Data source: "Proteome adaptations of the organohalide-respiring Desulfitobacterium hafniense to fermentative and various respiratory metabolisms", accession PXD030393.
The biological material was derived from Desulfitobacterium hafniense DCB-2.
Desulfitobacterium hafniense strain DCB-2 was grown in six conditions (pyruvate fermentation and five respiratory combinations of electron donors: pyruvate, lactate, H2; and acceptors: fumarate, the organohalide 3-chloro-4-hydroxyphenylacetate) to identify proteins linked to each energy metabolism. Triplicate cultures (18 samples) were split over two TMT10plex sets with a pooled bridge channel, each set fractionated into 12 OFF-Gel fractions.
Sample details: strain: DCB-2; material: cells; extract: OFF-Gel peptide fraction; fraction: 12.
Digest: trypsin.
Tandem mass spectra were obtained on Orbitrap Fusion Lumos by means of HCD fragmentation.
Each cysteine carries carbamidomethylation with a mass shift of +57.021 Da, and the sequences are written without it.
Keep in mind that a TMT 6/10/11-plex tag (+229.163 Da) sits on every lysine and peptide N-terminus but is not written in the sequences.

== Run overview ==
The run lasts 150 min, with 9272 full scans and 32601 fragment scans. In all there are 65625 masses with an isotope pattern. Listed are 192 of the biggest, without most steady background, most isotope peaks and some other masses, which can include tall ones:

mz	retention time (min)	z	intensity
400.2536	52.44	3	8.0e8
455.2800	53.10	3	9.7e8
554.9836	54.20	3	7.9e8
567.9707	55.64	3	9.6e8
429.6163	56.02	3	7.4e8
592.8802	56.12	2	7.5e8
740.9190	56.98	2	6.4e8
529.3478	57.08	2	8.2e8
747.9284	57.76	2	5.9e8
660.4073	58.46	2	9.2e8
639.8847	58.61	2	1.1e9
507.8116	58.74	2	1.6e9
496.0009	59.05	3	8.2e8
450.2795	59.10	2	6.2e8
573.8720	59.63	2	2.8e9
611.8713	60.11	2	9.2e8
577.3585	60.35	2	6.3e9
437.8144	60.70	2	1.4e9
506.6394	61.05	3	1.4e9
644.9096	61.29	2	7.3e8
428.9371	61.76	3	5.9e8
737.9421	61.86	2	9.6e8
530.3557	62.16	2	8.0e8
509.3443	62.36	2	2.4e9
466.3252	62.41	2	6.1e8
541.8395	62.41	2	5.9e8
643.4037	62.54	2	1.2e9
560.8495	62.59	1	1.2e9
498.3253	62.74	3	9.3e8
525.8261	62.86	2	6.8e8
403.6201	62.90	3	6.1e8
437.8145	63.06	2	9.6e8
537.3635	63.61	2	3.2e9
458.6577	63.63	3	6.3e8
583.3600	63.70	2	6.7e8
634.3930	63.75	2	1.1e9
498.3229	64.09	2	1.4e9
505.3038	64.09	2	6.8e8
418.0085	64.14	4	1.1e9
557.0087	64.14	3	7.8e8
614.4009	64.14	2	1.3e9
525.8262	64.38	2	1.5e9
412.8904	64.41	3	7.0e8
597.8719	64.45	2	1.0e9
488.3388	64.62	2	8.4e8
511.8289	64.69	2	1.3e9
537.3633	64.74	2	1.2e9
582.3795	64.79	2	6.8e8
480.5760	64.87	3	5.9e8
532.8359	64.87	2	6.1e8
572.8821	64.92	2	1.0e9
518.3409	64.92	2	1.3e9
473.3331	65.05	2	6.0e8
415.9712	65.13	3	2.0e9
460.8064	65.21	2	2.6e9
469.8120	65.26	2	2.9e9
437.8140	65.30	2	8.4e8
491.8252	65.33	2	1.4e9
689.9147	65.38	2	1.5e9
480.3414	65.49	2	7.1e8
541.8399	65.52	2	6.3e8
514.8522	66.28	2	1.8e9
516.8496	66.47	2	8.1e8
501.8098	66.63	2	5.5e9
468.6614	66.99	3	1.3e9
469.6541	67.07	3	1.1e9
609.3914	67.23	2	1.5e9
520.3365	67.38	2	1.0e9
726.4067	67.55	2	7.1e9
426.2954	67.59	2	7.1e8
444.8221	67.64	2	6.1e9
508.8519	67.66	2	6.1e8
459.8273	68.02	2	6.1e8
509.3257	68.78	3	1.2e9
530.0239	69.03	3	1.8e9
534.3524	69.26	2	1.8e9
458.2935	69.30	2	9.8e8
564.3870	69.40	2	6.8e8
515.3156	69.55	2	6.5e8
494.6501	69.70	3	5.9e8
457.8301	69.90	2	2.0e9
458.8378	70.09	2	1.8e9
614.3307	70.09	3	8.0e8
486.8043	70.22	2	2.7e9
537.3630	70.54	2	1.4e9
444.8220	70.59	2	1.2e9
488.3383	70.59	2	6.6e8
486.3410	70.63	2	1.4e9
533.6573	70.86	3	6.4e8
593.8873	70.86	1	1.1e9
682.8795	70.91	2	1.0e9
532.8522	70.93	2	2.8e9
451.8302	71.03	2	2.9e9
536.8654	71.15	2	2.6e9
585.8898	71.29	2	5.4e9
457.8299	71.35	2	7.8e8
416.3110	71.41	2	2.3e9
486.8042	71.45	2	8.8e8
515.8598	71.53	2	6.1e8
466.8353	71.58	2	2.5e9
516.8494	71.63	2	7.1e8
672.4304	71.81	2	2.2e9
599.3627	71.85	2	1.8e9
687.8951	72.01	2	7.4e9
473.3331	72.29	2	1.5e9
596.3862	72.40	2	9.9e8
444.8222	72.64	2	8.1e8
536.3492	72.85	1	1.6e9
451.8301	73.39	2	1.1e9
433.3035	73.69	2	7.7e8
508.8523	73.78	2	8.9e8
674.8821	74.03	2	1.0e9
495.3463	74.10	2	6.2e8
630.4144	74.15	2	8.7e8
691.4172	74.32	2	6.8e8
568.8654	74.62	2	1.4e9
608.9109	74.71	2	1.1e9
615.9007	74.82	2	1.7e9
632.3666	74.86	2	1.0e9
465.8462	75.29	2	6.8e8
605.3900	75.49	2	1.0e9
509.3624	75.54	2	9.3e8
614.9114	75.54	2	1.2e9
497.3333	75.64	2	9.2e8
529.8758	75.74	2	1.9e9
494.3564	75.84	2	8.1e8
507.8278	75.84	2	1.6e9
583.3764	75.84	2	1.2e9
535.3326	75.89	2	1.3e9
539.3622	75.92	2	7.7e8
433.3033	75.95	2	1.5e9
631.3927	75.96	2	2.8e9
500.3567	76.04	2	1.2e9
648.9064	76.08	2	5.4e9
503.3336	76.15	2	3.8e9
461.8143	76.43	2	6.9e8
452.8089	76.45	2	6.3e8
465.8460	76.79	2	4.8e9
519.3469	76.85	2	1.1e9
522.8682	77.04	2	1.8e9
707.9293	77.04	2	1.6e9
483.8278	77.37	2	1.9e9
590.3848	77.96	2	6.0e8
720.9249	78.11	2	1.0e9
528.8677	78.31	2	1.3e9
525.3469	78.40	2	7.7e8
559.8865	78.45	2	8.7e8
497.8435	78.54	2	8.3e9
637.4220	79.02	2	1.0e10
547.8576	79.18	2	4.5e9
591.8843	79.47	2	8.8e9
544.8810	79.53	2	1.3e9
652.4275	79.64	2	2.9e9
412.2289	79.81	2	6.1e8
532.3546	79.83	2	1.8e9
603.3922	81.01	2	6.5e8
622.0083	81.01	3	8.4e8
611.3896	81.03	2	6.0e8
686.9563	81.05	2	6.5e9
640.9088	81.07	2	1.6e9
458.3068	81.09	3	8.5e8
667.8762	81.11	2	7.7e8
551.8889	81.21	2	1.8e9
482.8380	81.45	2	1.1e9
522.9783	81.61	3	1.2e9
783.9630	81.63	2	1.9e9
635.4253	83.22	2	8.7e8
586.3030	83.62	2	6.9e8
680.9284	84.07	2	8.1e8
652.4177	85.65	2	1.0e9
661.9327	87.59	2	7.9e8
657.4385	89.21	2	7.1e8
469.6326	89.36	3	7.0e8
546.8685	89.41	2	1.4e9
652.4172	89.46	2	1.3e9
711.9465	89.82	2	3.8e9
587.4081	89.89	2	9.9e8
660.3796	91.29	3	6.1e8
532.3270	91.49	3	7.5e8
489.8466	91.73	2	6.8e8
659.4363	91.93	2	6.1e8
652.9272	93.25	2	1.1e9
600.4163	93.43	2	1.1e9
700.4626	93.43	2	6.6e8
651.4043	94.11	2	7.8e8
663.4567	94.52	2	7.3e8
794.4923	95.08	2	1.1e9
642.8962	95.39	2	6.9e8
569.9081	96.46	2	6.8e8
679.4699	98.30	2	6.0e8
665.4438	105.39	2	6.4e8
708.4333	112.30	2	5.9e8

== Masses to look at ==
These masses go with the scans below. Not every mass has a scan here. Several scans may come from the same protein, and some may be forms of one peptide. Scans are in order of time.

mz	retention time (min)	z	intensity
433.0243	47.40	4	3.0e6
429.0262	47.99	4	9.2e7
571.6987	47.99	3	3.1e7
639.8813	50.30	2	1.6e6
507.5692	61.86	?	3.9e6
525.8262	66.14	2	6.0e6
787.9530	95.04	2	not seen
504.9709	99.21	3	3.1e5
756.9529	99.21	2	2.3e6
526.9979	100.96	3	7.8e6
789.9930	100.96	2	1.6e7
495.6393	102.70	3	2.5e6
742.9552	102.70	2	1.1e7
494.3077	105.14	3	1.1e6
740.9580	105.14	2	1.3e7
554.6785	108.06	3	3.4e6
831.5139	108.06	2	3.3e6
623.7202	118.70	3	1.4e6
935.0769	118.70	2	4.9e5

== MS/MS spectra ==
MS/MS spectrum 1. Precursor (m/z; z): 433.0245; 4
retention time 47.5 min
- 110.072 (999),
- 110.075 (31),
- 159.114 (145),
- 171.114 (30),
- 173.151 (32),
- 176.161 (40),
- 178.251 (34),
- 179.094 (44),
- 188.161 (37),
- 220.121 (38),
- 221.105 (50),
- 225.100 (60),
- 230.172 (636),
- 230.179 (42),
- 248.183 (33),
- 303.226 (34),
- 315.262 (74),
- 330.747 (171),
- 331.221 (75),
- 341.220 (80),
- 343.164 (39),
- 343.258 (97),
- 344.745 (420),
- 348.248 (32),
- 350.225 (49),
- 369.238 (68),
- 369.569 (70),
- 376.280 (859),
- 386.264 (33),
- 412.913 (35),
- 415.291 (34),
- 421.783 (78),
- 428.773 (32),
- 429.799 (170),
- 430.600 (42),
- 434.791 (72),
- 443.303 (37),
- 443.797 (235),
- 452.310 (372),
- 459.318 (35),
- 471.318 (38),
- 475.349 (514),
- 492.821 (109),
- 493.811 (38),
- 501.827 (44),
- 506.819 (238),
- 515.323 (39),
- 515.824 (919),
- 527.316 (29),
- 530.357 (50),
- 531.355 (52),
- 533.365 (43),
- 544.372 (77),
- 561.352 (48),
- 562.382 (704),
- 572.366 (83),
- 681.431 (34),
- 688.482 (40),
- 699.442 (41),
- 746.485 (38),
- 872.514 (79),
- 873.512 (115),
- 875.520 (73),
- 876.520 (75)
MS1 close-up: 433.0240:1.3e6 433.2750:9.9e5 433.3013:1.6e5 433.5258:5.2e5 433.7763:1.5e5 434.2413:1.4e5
Annotation: 110.072 immonium H | 225.100 HS internal | 230.172 intact tag | 303.226 a1 | 331.221 b1 | 341.220 y4-H2O++ | 343.164 P[Oxidation]TQ internal | 344.745 b2++ | 350.225 y4++ | 376.280 y1 | 471.318 KP[Oxidation] internal | 475.349 y2 | 506.819 b5-H2O++ | 515.824 b5++ | 544.372 y3-H2O | 562.382 y3 | 572.366 KP[Oxidation]T internal | 681.431 y4-H2O | 688.482 b2 | 699.442 y4
Peptide candidates:
* TKP[Oxidation]TQHSVK - 60%
* other - 40%
Source protein: CTP synthase (pyrG, Q24MK9), if the peptide is right

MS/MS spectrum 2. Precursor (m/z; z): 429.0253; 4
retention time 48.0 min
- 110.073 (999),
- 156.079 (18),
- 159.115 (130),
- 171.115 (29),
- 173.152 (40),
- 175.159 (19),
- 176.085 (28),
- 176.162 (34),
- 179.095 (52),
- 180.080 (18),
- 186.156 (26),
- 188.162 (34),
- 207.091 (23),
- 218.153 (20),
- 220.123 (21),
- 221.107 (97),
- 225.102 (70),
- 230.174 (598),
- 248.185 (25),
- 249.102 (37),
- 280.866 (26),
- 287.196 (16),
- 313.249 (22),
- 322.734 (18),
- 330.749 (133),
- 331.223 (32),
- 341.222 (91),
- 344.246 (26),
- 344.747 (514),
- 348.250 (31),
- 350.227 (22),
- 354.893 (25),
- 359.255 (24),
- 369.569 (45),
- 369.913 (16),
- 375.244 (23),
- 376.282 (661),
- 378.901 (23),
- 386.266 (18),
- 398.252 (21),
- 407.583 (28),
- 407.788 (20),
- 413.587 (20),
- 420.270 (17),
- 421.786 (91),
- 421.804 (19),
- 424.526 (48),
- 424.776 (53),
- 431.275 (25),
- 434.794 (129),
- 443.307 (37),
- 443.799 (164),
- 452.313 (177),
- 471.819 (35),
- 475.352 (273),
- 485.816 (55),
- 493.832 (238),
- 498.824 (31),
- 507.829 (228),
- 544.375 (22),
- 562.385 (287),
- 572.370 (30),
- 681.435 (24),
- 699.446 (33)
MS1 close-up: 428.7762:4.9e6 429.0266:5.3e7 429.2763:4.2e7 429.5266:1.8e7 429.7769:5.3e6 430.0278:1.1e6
Annotation: 110.073 immonium H | 207.091 HS-H2O internal | 225.102 HS internal | 230.174 intact tag | 331.223 b1 | 341.222 y4-H2O++ | 344.747 b2++ | 350.227 y4++ | 359.255 y1-NH3 | 376.282 y1 | 413.587 b7+++ | 424.526 parent-H2O++++ | 424.776 parent-NH3++++ | 434.794 b4-H2O++ | 443.799 b4++ | 475.352 y2 | 498.824 b5-H2O++ | 507.829 b5++ | 544.375 y3-H2O | 562.385 y3 | 681.435 y4-H2O | 699.446 y4
Peptide candidates:
* TKPTQHSVK - 99%
Source protein: CTP synthase (pyrG, Q24MK9)

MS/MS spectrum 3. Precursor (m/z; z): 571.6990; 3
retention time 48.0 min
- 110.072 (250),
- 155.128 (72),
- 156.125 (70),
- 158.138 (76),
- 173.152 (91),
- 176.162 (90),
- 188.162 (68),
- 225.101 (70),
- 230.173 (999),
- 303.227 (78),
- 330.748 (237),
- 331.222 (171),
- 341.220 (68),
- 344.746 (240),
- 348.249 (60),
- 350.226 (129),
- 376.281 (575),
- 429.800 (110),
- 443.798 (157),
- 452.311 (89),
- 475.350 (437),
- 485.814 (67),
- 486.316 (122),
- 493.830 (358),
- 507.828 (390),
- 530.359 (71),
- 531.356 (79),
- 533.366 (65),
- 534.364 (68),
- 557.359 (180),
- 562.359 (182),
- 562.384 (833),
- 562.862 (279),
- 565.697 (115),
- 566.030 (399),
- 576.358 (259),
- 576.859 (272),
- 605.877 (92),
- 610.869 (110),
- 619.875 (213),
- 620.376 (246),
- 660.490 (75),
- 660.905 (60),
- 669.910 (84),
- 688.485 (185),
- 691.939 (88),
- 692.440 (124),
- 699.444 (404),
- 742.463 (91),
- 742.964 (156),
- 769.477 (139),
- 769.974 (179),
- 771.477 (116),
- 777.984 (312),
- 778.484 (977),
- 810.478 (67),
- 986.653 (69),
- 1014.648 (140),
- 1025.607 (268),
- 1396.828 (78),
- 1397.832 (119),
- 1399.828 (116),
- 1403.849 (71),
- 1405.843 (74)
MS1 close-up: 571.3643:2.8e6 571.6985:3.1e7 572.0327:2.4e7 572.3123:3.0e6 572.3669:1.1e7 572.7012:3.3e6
Same neutral mass as scan 2, in a different charge state and at about the same time. Recurring here: that scan's b2++, b4++, b5++, y1, y2, y3, y4 and y4++.
Annotation: 110.072 immonium H | 225.101 HS internal | 230.173 intact tag | 303.227 a1 | 331.222 b1 | 341.220 y4-H2O++ | 344.746 b2++ | 350.226 y4++ | 376.281 y1 | 443.798 b4++ | 475.350 y2 | 507.828 b5++ | 562.384 y3 | 565.697 parent-H2O+++ | 566.030 parent-NH3+++ | 576.358 b6++ | 576.859 b6++ isotope | 610.869 b7-H2O++ | 619.875 b7++ | 620.376 b7++ isotope | 660.490 a2 | 688.485 b2 | 691.939 y8++ | 692.440 y8++ isotope | 699.444 y4 | 810.478 y5-NH3 | 986.653 a5 | 1014.648 b5 | 1025.607 y7
Peptide candidates:
* TKPTQHSVK - 99%
Source protein: CTP synthase (pyrG, Q24MK9)

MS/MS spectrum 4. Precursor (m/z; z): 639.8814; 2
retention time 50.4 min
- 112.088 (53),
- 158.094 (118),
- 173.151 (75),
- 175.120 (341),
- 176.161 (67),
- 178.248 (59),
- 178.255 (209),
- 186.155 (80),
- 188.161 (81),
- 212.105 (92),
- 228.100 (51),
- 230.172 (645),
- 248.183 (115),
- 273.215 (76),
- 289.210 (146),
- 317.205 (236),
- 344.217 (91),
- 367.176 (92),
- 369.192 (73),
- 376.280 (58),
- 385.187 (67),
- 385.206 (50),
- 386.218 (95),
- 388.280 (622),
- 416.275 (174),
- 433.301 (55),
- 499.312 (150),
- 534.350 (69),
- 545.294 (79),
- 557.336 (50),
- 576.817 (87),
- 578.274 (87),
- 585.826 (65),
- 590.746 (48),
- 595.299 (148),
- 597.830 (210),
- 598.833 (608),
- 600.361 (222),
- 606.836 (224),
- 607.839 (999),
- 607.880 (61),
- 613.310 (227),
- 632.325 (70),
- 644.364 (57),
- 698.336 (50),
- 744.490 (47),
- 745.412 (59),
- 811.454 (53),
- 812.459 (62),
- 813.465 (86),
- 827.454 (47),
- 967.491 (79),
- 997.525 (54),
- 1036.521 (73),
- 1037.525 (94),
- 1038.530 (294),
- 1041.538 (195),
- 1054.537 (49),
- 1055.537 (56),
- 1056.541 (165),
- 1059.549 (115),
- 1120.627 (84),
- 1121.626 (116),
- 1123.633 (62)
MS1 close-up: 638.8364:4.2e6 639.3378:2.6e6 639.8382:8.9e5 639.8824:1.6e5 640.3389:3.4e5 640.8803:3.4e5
Annotation: 230.172 intact tag | 344.217 b1 | 376.280 y1 | 416.275 y2-NH3 | 433.301 y2 | 534.350 y3 | 545.294 b3 | 644.364 b4 | 745.412 b5
Peptide candidates:
* NSNVTTGK - 80%
* other - 20%
Source protein: CTP synthase (pyrG, Q24MK9), if the peptide is right

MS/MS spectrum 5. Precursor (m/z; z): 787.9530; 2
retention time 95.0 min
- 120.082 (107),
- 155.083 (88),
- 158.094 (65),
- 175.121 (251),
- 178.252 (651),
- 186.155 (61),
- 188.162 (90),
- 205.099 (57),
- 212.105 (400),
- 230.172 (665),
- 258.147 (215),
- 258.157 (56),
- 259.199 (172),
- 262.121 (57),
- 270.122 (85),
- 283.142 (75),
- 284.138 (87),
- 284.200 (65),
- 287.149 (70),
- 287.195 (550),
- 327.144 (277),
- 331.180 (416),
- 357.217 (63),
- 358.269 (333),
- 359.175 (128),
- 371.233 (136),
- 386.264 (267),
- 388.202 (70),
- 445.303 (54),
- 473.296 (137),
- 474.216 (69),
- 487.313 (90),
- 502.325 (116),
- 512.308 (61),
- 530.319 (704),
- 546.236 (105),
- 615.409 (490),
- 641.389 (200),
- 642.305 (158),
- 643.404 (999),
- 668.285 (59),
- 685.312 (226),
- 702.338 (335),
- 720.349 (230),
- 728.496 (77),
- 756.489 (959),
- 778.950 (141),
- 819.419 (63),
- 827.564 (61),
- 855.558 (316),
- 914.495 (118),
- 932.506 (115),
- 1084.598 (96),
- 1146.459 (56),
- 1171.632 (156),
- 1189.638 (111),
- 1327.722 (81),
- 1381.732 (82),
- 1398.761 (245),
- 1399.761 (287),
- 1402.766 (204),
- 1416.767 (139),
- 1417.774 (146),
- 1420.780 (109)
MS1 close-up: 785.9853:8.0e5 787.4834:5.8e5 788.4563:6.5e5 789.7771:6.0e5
Annotation: 120.082 immonium F | 158.094 y1-NH3 | 175.121 y1 | 205.099 GF internal | 230.172 intact tag | 258.147 SGI internal | 259.199 a1 | 262.121 GGF internal | 284.200 GIL internal | 287.195 b1 | 357.217 VSGI internal | 358.269 a2 | 371.233 SGIL internal | 386.264 b2 | 445.303 a3 | 473.296 b3 | 502.325 a4 | 512.308 b4-H2O | 530.319 b4 | 546.236 P[Oxidation]GGFGN internal | 615.409 a5 | 643.404 b5 | 720.349 y7 | 728.496 a6 | 756.489 b6 | 778.950 parent-H2O++ | 819.419 y8 | 827.564 a7 | 855.558 b7 | 932.506 y9 | 1171.632 y12-H2O | 1189.638 y12
Peptide candidates:
* GVSGILVP[Oxidation]GGFGNR - 65%
* other - 35%
Source protein: CTP synthase (pyrG, Q24MK9), if the peptide is right

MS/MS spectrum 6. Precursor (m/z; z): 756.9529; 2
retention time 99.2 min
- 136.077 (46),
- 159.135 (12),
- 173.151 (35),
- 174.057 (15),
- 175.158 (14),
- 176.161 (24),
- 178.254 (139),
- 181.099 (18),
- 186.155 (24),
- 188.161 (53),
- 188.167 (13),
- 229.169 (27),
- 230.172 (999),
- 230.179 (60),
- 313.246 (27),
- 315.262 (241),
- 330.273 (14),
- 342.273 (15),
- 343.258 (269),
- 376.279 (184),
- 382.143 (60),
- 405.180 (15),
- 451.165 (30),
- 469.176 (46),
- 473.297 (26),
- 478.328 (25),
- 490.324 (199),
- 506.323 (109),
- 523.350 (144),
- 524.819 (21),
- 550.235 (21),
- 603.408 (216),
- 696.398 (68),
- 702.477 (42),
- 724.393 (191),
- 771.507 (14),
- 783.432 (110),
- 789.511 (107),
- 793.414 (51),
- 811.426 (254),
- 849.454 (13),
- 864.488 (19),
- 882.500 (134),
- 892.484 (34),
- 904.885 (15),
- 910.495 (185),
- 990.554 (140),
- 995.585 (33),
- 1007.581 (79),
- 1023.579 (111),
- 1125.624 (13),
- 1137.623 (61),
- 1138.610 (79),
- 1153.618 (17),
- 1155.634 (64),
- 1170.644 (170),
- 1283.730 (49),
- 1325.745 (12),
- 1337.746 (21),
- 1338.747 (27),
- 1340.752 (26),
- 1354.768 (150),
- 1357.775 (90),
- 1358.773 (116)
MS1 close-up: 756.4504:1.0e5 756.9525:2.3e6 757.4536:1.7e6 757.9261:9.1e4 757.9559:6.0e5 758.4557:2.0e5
Annotation: 136.077 immonium Y | 230.172 intact tag | 315.262 a1 | 343.258 b1 | 376.279 y1 | 382.143 YW[Dioxidation] internal | 405.180 W[Dioxidation]SV internal | 451.165 YW[Dioxidation]S-H2O internal | 469.176 YW[Dioxidation]S internal | 473.297 y2-NH3 | 478.328 a2 | 490.324 y2 | 506.323 b2 | 603.408 y3 | 696.398 a3 | 702.477 y4 | 724.393 b3 | 771.507 y5-H2O | 783.432 a4 | 789.511 y5 | 793.414 b4-H2O | 811.426 b4 | 882.500 a5 | 892.484 b5-H2O | 910.495 b5 | 990.554 y6-NH3 | 995.585 a6 | 1007.581 y6 | 1023.579 b6 | 1137.623 b7 | 1153.618 y7-NH3 | 1170.644 y7
Peptide candidates:
* IYW[Dioxidation]SVLNK - 90%
Source protein: CTP synthase (pyrG, Q24MK9)

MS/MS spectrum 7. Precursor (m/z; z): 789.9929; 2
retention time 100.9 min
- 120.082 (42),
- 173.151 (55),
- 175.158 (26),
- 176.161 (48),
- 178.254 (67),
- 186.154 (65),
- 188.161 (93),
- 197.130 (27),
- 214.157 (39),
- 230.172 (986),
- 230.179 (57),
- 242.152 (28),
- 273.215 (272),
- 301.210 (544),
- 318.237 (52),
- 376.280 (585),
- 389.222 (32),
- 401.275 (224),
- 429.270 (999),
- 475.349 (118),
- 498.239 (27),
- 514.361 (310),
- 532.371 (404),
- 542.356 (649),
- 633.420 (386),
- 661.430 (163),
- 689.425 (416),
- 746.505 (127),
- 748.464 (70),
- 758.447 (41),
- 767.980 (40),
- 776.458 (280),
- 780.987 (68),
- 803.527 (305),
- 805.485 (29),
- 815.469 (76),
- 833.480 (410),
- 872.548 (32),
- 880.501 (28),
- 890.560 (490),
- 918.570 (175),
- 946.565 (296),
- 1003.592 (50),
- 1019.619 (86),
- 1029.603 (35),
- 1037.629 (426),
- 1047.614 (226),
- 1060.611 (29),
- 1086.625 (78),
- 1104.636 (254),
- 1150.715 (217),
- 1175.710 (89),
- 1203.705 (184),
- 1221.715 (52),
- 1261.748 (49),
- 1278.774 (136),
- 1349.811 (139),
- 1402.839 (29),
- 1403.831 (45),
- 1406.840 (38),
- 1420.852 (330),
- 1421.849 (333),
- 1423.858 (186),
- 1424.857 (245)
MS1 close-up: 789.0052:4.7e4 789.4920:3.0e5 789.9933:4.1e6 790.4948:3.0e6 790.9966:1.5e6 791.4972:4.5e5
Annotation: 120.082 immonium F | 214.157 QL-CO internal | 230.172 intact tag | 242.152 QL internal | 273.215 a1 | 301.210 b1 | 376.280 y1 | 389.222 QLF internal | 401.275 a2 | 429.270 b2 | 475.349 y2 | 514.361 a3 | 532.371 y3 | 542.356 b3 | 633.420 y4 | 661.430 a4 | 689.425 b4 | 746.505 y5 | 748.464 a5 | 758.447 b5-H2O | 776.458 b5 | 780.987 parent-H2O++ | 803.527 y6 | 805.485 a6 | 815.469 b6-H2O | 833.480 b6 | 872.548 y7-H2O | 890.560 y7 | 918.570 a7 | 946.565 b7 | 1019.619 y8-H2O | 1029.603 b8-H2O | 1037.629 y8 | 1047.614 b8 | 1086.625 b9-H2O | 1104.636 b9 | 1150.715 y9 | 1175.710 a10 | 1203.705 b10 | 1261.748 y10-NH3 | 1278.774 y10
Peptide candidates:
* AQLFSGLTGVK - 99%
Source protein: UDP-N-acetylmuramoyl-L-alanyl-D-glutamate--2,6-diaminopimelate ligase (murE, B8FT61)

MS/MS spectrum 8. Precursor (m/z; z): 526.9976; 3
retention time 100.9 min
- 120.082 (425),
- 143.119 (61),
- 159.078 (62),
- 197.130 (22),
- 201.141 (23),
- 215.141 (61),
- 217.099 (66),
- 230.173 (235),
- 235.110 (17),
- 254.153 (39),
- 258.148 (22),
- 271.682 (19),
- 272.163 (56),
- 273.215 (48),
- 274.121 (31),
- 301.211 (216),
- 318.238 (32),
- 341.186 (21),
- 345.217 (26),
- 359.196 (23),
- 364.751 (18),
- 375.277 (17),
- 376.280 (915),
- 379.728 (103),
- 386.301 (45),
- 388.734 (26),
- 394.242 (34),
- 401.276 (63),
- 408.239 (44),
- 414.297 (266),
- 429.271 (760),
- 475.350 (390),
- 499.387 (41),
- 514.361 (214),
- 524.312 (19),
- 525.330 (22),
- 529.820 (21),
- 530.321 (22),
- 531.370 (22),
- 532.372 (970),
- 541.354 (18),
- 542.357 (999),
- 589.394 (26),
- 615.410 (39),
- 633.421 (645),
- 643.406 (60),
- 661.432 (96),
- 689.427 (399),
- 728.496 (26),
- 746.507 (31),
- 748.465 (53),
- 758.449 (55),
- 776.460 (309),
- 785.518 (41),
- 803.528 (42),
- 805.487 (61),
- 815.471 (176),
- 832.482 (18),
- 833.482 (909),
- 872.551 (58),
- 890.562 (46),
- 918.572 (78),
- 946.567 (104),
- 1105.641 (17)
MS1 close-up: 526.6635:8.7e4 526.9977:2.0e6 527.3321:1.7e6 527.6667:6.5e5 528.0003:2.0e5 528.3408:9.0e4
Same neutral mass as scan 7, at another charge and at about the same time. The peaks in common include that scan's b7, y1, y2, y3, y4, y5, y6 and y7.
Annotation: 120.082 immonium F | 159.078 TG internal | 197.130 LT-H2O internal | 215.141 LT internal | 217.099 FS-H2O internal | 230.173 intact tag | 235.110 FS internal | 254.153 GLT-H2O internal | 258.148 SGL internal | 272.163 GLT internal | 273.215 a1 | 301.211 b1 | 359.196 SGLT internal | 364.751 y5-H2O++ | 376.280 y1 | 401.276 a2 | 429.271 b2 | 475.350 y2 | 514.361 a3 | 525.330 b3-NH3 | 532.372 y3 | 542.357 b3 | 615.410 y4-H2O | 633.421 y4 | 661.432 a4 | 689.427 b4 | 728.496 y5-H2O | 746.507 y5 | 748.465 a5 | 758.449 b5-H2O | 776.460 b5 | 785.518 y6-H2O | 803.528 y6 | 805.487 a6 | 815.471 b6-H2O | 833.482 b6 | 872.551 y7-H2O | 890.562 y7 | 918.572 a7 | 946.567 b7
Peptide candidates:
* AQLFSGLTGVK - 99%
Source protein: UDP-N-acetylmuramoyl-L-alanyl-D-glutamate--2,6-diaminopimelate ligase (murE, B8FT61)

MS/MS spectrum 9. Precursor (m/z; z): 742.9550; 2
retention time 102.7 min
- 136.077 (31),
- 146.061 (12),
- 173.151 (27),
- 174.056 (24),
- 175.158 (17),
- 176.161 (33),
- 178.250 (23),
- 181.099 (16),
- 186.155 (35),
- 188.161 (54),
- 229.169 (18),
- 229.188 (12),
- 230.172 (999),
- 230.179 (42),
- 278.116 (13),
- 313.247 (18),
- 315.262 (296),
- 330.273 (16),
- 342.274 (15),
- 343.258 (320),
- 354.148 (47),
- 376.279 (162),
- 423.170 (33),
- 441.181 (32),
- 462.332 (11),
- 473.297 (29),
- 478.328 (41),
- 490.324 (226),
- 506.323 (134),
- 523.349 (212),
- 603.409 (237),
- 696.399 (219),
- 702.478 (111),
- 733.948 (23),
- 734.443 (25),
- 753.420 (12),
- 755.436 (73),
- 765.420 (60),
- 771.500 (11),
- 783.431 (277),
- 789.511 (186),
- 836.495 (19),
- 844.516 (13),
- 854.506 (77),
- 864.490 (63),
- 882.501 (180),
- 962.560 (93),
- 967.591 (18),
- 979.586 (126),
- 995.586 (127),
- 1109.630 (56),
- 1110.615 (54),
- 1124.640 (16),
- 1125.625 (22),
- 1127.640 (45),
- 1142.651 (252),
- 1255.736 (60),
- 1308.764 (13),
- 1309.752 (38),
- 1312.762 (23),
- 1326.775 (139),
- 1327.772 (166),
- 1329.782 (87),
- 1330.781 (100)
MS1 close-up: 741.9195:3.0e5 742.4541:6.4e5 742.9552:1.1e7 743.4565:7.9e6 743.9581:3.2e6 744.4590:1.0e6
Relative to scan 6, this peptide measures about 28.00 Da lighter. The peaks in common include scan 6's b1, b2, y1, y2, y3, y4 and y5. Shifted by that mass: scan 6's b3 to 696.399, b4 to 783.431, b5 to 882.501, b6 to 995.586, b7 to 1109.630.
Annotation: 136.077 immonium Y | 230.172 intact tag | 278.116 W[Trp->Kynurenin]S internal | 315.262 a1 | 343.258 b1 | 354.148 YW[Trp->Kynurenin] internal | 376.279 y1 | 423.170 YW[Trp->Kynurenin]S-H2O internal | 441.181 YW[Trp->Kynurenin]S internal | 473.297 y2-NH3 | 478.328 a2 | 490.324 y2 | 506.323 b2 | 603.409 y3 | 696.399 b3 | 702.478 y4 | 733.948 parent-H2O++ | 734.443 parent-NH3++ | 755.436 a4 | 765.420 b4-H2O | 771.500 y5-H2O | 783.431 b4 | 789.511 y5 | 854.506 a5 | 864.490 b5-H2O | 882.501 b5 | 962.560 y6-NH3 | 967.591 a6 | 979.586 y6 | 995.586 b6 | 1109.630 b7 | 1124.640 y7-H2O | 1125.625 y7-NH3 | 1142.651 y7
Peptide candidates:
* IYW[Trp->Kynurenin]SVLNK - 90%
Source protein: CTP synthase (pyrG, Q24MK9)

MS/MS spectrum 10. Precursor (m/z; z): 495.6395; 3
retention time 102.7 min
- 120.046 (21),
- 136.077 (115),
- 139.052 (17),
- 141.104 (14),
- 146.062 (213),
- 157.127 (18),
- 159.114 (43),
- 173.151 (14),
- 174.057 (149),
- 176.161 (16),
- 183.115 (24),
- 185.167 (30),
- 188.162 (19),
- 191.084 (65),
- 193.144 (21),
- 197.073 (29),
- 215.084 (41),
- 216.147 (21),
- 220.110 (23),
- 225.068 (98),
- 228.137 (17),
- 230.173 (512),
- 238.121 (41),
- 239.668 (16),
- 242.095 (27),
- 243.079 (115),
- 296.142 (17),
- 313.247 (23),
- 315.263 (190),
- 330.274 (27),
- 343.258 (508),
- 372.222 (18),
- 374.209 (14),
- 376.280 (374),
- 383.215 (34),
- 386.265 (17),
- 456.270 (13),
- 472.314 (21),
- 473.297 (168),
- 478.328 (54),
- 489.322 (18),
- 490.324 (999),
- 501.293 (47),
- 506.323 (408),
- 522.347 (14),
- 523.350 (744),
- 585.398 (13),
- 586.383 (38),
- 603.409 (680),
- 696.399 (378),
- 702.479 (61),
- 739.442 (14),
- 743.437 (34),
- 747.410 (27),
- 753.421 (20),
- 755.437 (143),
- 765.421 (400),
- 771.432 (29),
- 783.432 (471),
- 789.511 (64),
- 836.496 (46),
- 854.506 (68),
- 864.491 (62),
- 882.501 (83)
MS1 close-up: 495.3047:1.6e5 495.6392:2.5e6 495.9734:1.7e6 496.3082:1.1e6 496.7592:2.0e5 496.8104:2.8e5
Same neutral mass as scan 9, at another charge and at about the same time. Shared peaks include scan 9's b3, b4, b5, y1, y2, y3, y4 and y5.
Annotation: 136.077 immonium Y | 228.137 LN internal | 230.173 intact tag | 315.263 a1 | 343.258 b1 | 376.280 y1 | 472.314 y2-H2O | 473.297 y2-NH3 | 478.328 a2 | 490.324 y2 | 506.323 b2 | 585.398 y3-H2O | 586.383 y3-NH3 | 603.409 y3 | 696.399 b3 | 702.479 y4 | 755.437 a4 | 765.421 b4-H2O | 783.432 b4 | 789.511 y5 | 854.506 a5 | 864.491 b5-H2O | 882.501 b5
Peptide candidates:
* IYW[Trp->Kynurenin]SVLNK - 90%
Source protein: CTP synthase (pyrG, Q24MK9)

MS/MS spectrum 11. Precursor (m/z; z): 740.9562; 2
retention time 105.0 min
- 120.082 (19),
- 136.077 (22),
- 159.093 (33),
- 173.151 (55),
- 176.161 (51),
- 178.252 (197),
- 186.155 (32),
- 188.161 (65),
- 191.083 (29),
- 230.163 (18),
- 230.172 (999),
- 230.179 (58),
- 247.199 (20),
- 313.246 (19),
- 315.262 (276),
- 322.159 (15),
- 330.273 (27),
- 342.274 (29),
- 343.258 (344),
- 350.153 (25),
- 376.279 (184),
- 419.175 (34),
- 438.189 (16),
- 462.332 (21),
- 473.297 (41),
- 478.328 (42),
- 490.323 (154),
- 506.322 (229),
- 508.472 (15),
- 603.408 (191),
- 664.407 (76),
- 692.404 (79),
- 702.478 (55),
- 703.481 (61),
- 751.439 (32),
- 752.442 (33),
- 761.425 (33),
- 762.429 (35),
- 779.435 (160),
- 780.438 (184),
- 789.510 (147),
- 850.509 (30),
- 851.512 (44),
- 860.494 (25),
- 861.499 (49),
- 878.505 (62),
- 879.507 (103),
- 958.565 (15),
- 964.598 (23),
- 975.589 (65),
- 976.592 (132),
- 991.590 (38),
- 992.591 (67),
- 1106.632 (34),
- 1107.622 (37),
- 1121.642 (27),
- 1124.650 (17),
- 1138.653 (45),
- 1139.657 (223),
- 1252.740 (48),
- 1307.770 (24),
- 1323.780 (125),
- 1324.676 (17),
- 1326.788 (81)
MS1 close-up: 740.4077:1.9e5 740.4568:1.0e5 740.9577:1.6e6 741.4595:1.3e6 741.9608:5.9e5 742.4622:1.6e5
Relative to scan 9, the neutral mass is about 4.00 Da lighter. Shared peaks include scan 9's b1, b2, y1, y2, y3, y4 and y5. Moved by the same mass: that scan's b3 to 692.404, b4 to 779.435, b5 to 878.505, b6 to 991.590, y6 to 975.589.
Annotation: 136.077 immonium Y | 159.093 immonium W | 230.172 intact tag | 315.262 a1 | 322.159 YW-CO internal | 343.258 b1 | 350.153 YW internal | 376.279 y1 | 473.297 y2-NH3 | 478.328 a2 | 490.323 y2 | 506.322 b2 | 603.408 y3 | 664.407 a3 | 692.404 b3 | 702.478 y4 | 751.439 a4 | 761.425 b4-H2O | 779.435 b4 | 789.510 y5 | 850.509 a5 | 860.494 b5-H2O | 878.505 b5 | 958.565 y6-NH3 | 975.589 y6 | 991.590 b6 | 1138.653 y7
Peptide candidates:
* IYWSVLNK - 99%
Source protein: CTP synthase (pyrG, Q24MK9)

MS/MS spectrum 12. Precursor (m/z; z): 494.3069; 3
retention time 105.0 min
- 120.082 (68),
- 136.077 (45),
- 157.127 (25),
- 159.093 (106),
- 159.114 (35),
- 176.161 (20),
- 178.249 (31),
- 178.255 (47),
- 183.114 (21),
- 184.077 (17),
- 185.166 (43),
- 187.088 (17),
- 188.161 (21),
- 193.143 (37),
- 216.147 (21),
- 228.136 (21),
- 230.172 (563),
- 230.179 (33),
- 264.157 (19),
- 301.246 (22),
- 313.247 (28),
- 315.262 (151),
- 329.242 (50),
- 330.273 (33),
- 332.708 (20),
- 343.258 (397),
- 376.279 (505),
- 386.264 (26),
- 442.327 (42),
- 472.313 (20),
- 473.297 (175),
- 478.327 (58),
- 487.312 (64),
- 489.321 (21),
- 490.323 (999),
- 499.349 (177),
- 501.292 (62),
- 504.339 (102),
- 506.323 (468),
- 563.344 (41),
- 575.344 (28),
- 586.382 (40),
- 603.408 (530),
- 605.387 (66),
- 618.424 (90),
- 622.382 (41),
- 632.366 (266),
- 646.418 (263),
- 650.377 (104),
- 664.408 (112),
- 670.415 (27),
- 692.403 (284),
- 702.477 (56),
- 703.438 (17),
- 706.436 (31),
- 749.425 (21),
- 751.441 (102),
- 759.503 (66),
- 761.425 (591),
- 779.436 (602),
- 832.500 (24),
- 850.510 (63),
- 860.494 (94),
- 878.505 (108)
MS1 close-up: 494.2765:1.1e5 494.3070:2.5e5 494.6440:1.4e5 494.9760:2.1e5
The same neutral mass as scan 11, in a different charge state and at about the same time. The peaks in common include scan 11's b2, b3, b4, b5, y1, y2, y3 and y4.
Annotation: 136.077 immonium Y | 159.093 immonium W | 228.136 LN internal | 230.172 intact tag | 315.262 a1 | 343.258 b1 | 376.279 y1 | 472.313 y2-H2O | 473.297 y2-NH3 | 478.327 a2 | 490.323 y2 | 506.323 b2 | 586.382 y3-NH3 | 603.408 y3 | 664.408 a3 | 692.403 b3 | 702.477 y4 | 751.441 a4 | 761.425 b4-H2O | 779.436 b4 | 850.510 a5 | 860.494 b5-H2O | 878.505 b5
Peptide candidates:
* IYWSVLNK - 99%
Source protein: CTP synthase (pyrG, Q24MK9)

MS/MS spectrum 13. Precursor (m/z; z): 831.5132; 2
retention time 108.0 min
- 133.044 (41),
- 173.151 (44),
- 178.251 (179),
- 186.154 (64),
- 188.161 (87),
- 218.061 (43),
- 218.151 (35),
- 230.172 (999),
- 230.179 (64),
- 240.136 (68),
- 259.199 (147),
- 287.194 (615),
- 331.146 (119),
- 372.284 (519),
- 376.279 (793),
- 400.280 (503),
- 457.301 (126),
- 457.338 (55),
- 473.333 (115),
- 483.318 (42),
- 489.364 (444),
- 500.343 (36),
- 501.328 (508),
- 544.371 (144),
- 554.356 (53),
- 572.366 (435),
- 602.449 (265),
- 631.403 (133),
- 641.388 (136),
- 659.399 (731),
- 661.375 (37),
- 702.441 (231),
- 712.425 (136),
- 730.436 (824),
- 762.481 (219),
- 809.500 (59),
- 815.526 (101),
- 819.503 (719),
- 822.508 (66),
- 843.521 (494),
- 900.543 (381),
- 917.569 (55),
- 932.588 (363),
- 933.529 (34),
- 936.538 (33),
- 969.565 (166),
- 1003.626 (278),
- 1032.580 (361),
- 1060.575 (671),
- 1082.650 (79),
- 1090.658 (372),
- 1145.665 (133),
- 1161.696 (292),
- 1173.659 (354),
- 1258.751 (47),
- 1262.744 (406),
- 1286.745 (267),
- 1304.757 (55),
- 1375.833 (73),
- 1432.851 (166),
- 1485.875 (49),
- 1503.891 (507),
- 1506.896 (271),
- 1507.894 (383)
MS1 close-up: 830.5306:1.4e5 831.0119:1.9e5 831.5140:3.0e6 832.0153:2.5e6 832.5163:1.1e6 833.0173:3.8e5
Annotation: 133.044 immonium C(cam) | 218.061 GC internal | 230.172 intact tag | 259.199 a1 | 287.194 b1 | 331.146 LGC internal | 372.284 a2 | 376.279 y1 | 400.280 b2 | 473.333 a3 | 483.318 b3-H2O | 489.364 y2 | 501.328 b3 | 544.371 a4 | 554.356 b4-H2O | 572.366 b4 | 602.449 y3 | 631.403 a5 | 641.388 b5-H2O | 659.399 b5 | 702.441 a6 | 712.425 b6-H2O | 730.436 b6 | 762.481 y4 | 815.526 a7 | 819.503 y5 | 822.508 parent-H2O++ | 843.521 b7 | 900.543 b8 | 932.588 y6 | 1003.626 y7 | 1032.580 a9 | 1060.575 b9 | 1090.658 y8 | 1145.665 a10 | 1161.696 y9 | 1173.659 b10 | 1258.751 a11 | 1262.744 y10 | 1286.745 b11 | 1375.833 y11
Peptide candidates:
* GITASALGCLLK - 99%
Source protein: CTP synthase (pyrG, Q24MK9)

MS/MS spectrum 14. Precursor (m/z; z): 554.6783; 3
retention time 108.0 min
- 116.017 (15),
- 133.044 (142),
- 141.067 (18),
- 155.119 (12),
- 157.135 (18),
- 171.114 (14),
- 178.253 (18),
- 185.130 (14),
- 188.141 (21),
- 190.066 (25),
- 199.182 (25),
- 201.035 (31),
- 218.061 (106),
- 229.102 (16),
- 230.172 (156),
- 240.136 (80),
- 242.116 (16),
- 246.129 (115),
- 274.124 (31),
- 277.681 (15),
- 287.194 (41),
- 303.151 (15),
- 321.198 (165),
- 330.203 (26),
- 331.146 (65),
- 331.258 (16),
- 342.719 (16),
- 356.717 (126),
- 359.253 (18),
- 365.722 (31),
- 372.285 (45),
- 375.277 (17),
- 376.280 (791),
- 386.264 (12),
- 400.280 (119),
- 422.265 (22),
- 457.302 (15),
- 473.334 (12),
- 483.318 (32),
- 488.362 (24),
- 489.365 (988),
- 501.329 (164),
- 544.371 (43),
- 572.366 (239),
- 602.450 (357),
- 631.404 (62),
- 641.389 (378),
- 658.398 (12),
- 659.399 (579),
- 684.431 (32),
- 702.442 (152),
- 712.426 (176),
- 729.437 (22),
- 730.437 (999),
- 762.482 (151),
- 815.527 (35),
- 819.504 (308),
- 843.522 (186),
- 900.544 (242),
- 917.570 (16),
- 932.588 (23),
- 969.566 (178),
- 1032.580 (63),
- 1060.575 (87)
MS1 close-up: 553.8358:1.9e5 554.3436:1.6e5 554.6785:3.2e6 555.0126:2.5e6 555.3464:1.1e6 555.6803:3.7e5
The same neutral mass as scan 13, in a different charge state and at about the same time. Shared peaks include scan 13's b8, b9, y1, y2, y3, y4, y5 and y6.
Annotation: 133.044 immonium C(cam) | 157.135 AL-CO internal | 171.114 LG internal | 185.130 AL internal | 190.066 GC-CO internal | 218.061 GC internal | 230.172 intact tag | 246.129 CL-CO internal | 274.124 CL internal | 287.194 b1 | 331.146 LGC internal | 359.253 y1-NH3 | 372.285 a2 | 376.280 y1 | 400.280 b2 | 473.334 a3 | 483.318 b3-H2O | 489.365 y2 | 501.329 b3 | 544.371 a4 | 572.366 b4 | 602.450 y3 | 631.404 a5 | 641.389 b5-H2O | 659.399 b5 | 702.442 a6 | 712.426 b6-H2O | 730.437 b6 | 762.482 y4 | 815.527 a7 | 819.504 y5 | 843.522 b7 | 900.544 b8 | 932.588 y6 | 1032.580 a9 | 1060.575 b9
Peptide candidates:
* GITASALGCLLK - 99%
Source protein: CTP synthase (pyrG, Q24MK9)

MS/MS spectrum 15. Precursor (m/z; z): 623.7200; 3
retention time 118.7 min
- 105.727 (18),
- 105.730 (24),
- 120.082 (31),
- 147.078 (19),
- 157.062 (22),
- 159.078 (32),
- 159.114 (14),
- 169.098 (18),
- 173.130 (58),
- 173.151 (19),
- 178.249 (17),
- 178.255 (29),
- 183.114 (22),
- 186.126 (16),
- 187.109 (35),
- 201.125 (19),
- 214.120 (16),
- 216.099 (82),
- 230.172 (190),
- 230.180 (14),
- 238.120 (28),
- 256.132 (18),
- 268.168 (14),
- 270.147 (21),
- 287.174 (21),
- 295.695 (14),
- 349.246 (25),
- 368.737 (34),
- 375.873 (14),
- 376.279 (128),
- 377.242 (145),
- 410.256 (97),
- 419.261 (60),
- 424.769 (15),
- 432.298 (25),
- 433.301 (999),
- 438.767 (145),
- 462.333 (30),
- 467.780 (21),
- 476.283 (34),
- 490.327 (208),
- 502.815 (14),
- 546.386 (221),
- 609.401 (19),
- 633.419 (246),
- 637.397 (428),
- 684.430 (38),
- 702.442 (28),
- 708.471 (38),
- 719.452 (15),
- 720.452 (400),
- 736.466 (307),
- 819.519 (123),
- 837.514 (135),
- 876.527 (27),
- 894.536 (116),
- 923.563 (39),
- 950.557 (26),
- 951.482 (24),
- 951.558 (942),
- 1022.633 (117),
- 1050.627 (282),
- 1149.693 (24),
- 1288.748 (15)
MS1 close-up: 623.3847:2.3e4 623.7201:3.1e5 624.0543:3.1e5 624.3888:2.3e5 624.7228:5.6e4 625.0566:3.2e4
Annotation: 120.082 immonium F | 159.078 TG internal | 159.114 VS-CO internal | 169.098 VS-H2O internal | 173.130 VT-CO internal | 183.114 VT-H2O internal | 187.109 VS internal | 201.125 VT internal | 214.120 GGV internal | 216.099 TGG internal | 230.172 intact tag | 349.246 a1 | 376.279 y1 | 377.242 b1 | 433.301 y2 | 462.333 a2 | 490.327 b2 | 546.386 y3 | 609.401 a3 | 633.419 y4 | 637.397 b3 | 702.442 y5-H2O | 708.471 a4 | 720.452 y5 | 736.466 b4 | 819.519 y6 | 837.514 b5 | 876.527 b6-H2O | 894.536 b6 | 923.563 a7 | 951.558 b7 | 1022.633 a8 | 1050.627 b8 | 1149.693 b9
Peptide candidates:
* FIFVTGGVVSSLGK - 99%
Source protein: CTP synthase (pyrG, Q24MK9)

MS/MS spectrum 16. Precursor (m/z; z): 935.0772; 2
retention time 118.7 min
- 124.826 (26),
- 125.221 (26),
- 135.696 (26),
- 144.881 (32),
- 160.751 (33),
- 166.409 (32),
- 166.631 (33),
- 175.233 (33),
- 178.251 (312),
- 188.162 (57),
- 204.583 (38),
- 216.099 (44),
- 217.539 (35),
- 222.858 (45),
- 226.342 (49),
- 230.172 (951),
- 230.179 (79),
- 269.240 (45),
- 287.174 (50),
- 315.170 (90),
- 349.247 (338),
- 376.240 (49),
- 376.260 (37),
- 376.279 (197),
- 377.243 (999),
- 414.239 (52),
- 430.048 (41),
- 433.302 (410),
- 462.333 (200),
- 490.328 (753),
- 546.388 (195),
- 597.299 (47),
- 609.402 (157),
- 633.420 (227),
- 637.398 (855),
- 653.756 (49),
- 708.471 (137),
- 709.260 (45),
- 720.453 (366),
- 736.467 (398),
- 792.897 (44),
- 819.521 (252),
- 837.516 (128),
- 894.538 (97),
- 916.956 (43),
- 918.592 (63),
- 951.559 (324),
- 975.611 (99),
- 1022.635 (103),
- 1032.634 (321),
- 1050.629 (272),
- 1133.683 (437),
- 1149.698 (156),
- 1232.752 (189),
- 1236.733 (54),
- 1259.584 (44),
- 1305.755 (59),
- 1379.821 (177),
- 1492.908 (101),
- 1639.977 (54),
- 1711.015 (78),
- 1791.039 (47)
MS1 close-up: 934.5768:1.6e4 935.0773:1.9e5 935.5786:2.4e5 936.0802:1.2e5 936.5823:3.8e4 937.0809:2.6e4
Same neutral mass as scan 15, in a different charge state and at about the same time. The peaks in common include that scan's b8, b9, y1, y2, y3, y4, y5 and y6.
Annotation: 216.099 TGG internal | 230.172 intact tag | 315.170 VTGG internal | 349.247 a1 | 376.279 y1 | 377.243 b1 | 433.302 y2 | 462.333 a2 | 490.328 b2 | 546.388 y3 | 609.402 a3 | 633.420 y4 | 637.398 b3 | 708.471 a4 | 720.453 y5 | 736.467 b4 | 819.521 y6 | 837.516 b5 | 894.538 b6 | 918.592 y7 | 951.559 b7 | 975.611 y8 | 1022.635 a8 | 1032.634 y9 | 1050.629 b8 | 1133.683 y10 | 1149.698 b9 | 1232.752 y11 | 1236.733 b10 | 1305.755 b11-H2O | 1379.821 y12 | 1492.908 y13
Peptide candidates:
* FIFVTGGVVSSLGK - 99%
Source protein: CTP synthase (pyrG, Q24MK9)

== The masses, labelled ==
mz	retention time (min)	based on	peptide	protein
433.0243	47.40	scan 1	TKP[Oxidation]TQHSVK (uncertain)	pyrG, if the peptide is right
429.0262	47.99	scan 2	TKPTQHSVK	pyrG
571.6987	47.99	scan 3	TKPTQHSVK	pyrG
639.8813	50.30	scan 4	NSNVTTGK (uncertain)	pyrG, if the peptide is right
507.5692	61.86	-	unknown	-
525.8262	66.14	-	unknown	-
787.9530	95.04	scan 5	GVSGILVP[Oxidation]GGFGNR (uncertain)	pyrG, if the peptide is right
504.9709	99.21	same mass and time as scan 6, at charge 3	IYW[Dioxidation]SVLNK	pyrG
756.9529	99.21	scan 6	IYW[Dioxidation]SVLNK	pyrG
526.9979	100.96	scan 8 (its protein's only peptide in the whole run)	AQLFSGLTGVK	murE (rests on one peptide)
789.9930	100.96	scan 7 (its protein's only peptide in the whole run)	AQLFSGLTGVK	murE (rests on one peptide)
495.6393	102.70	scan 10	IYW[Trp->Kynurenin]SVLNK	pyrG
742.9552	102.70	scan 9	IYW[Trp->Kynurenin]SVLNK	pyrG
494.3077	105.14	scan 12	IYWSVLNK	pyrG
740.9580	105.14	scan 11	IYWSVLNK	pyrG
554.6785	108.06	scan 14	GITASALGCLLK	pyrG
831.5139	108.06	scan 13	GITASALGCLLK	pyrG
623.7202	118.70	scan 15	FIFVTGGVVSSLGK	pyrG
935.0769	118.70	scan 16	FIFVTGGVVSSLGK	pyrG

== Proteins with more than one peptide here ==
- Scans 2, 3, 6, 9, 10, 11, 12, 13, 14, 15 and 16: 4 peptides of CTP synthase (pyrG, Q24MK9). These scans cover residues 4-29, 94-101 and 189-197 of its 532 residues. Scans 1, 4 and 5 may belong here too.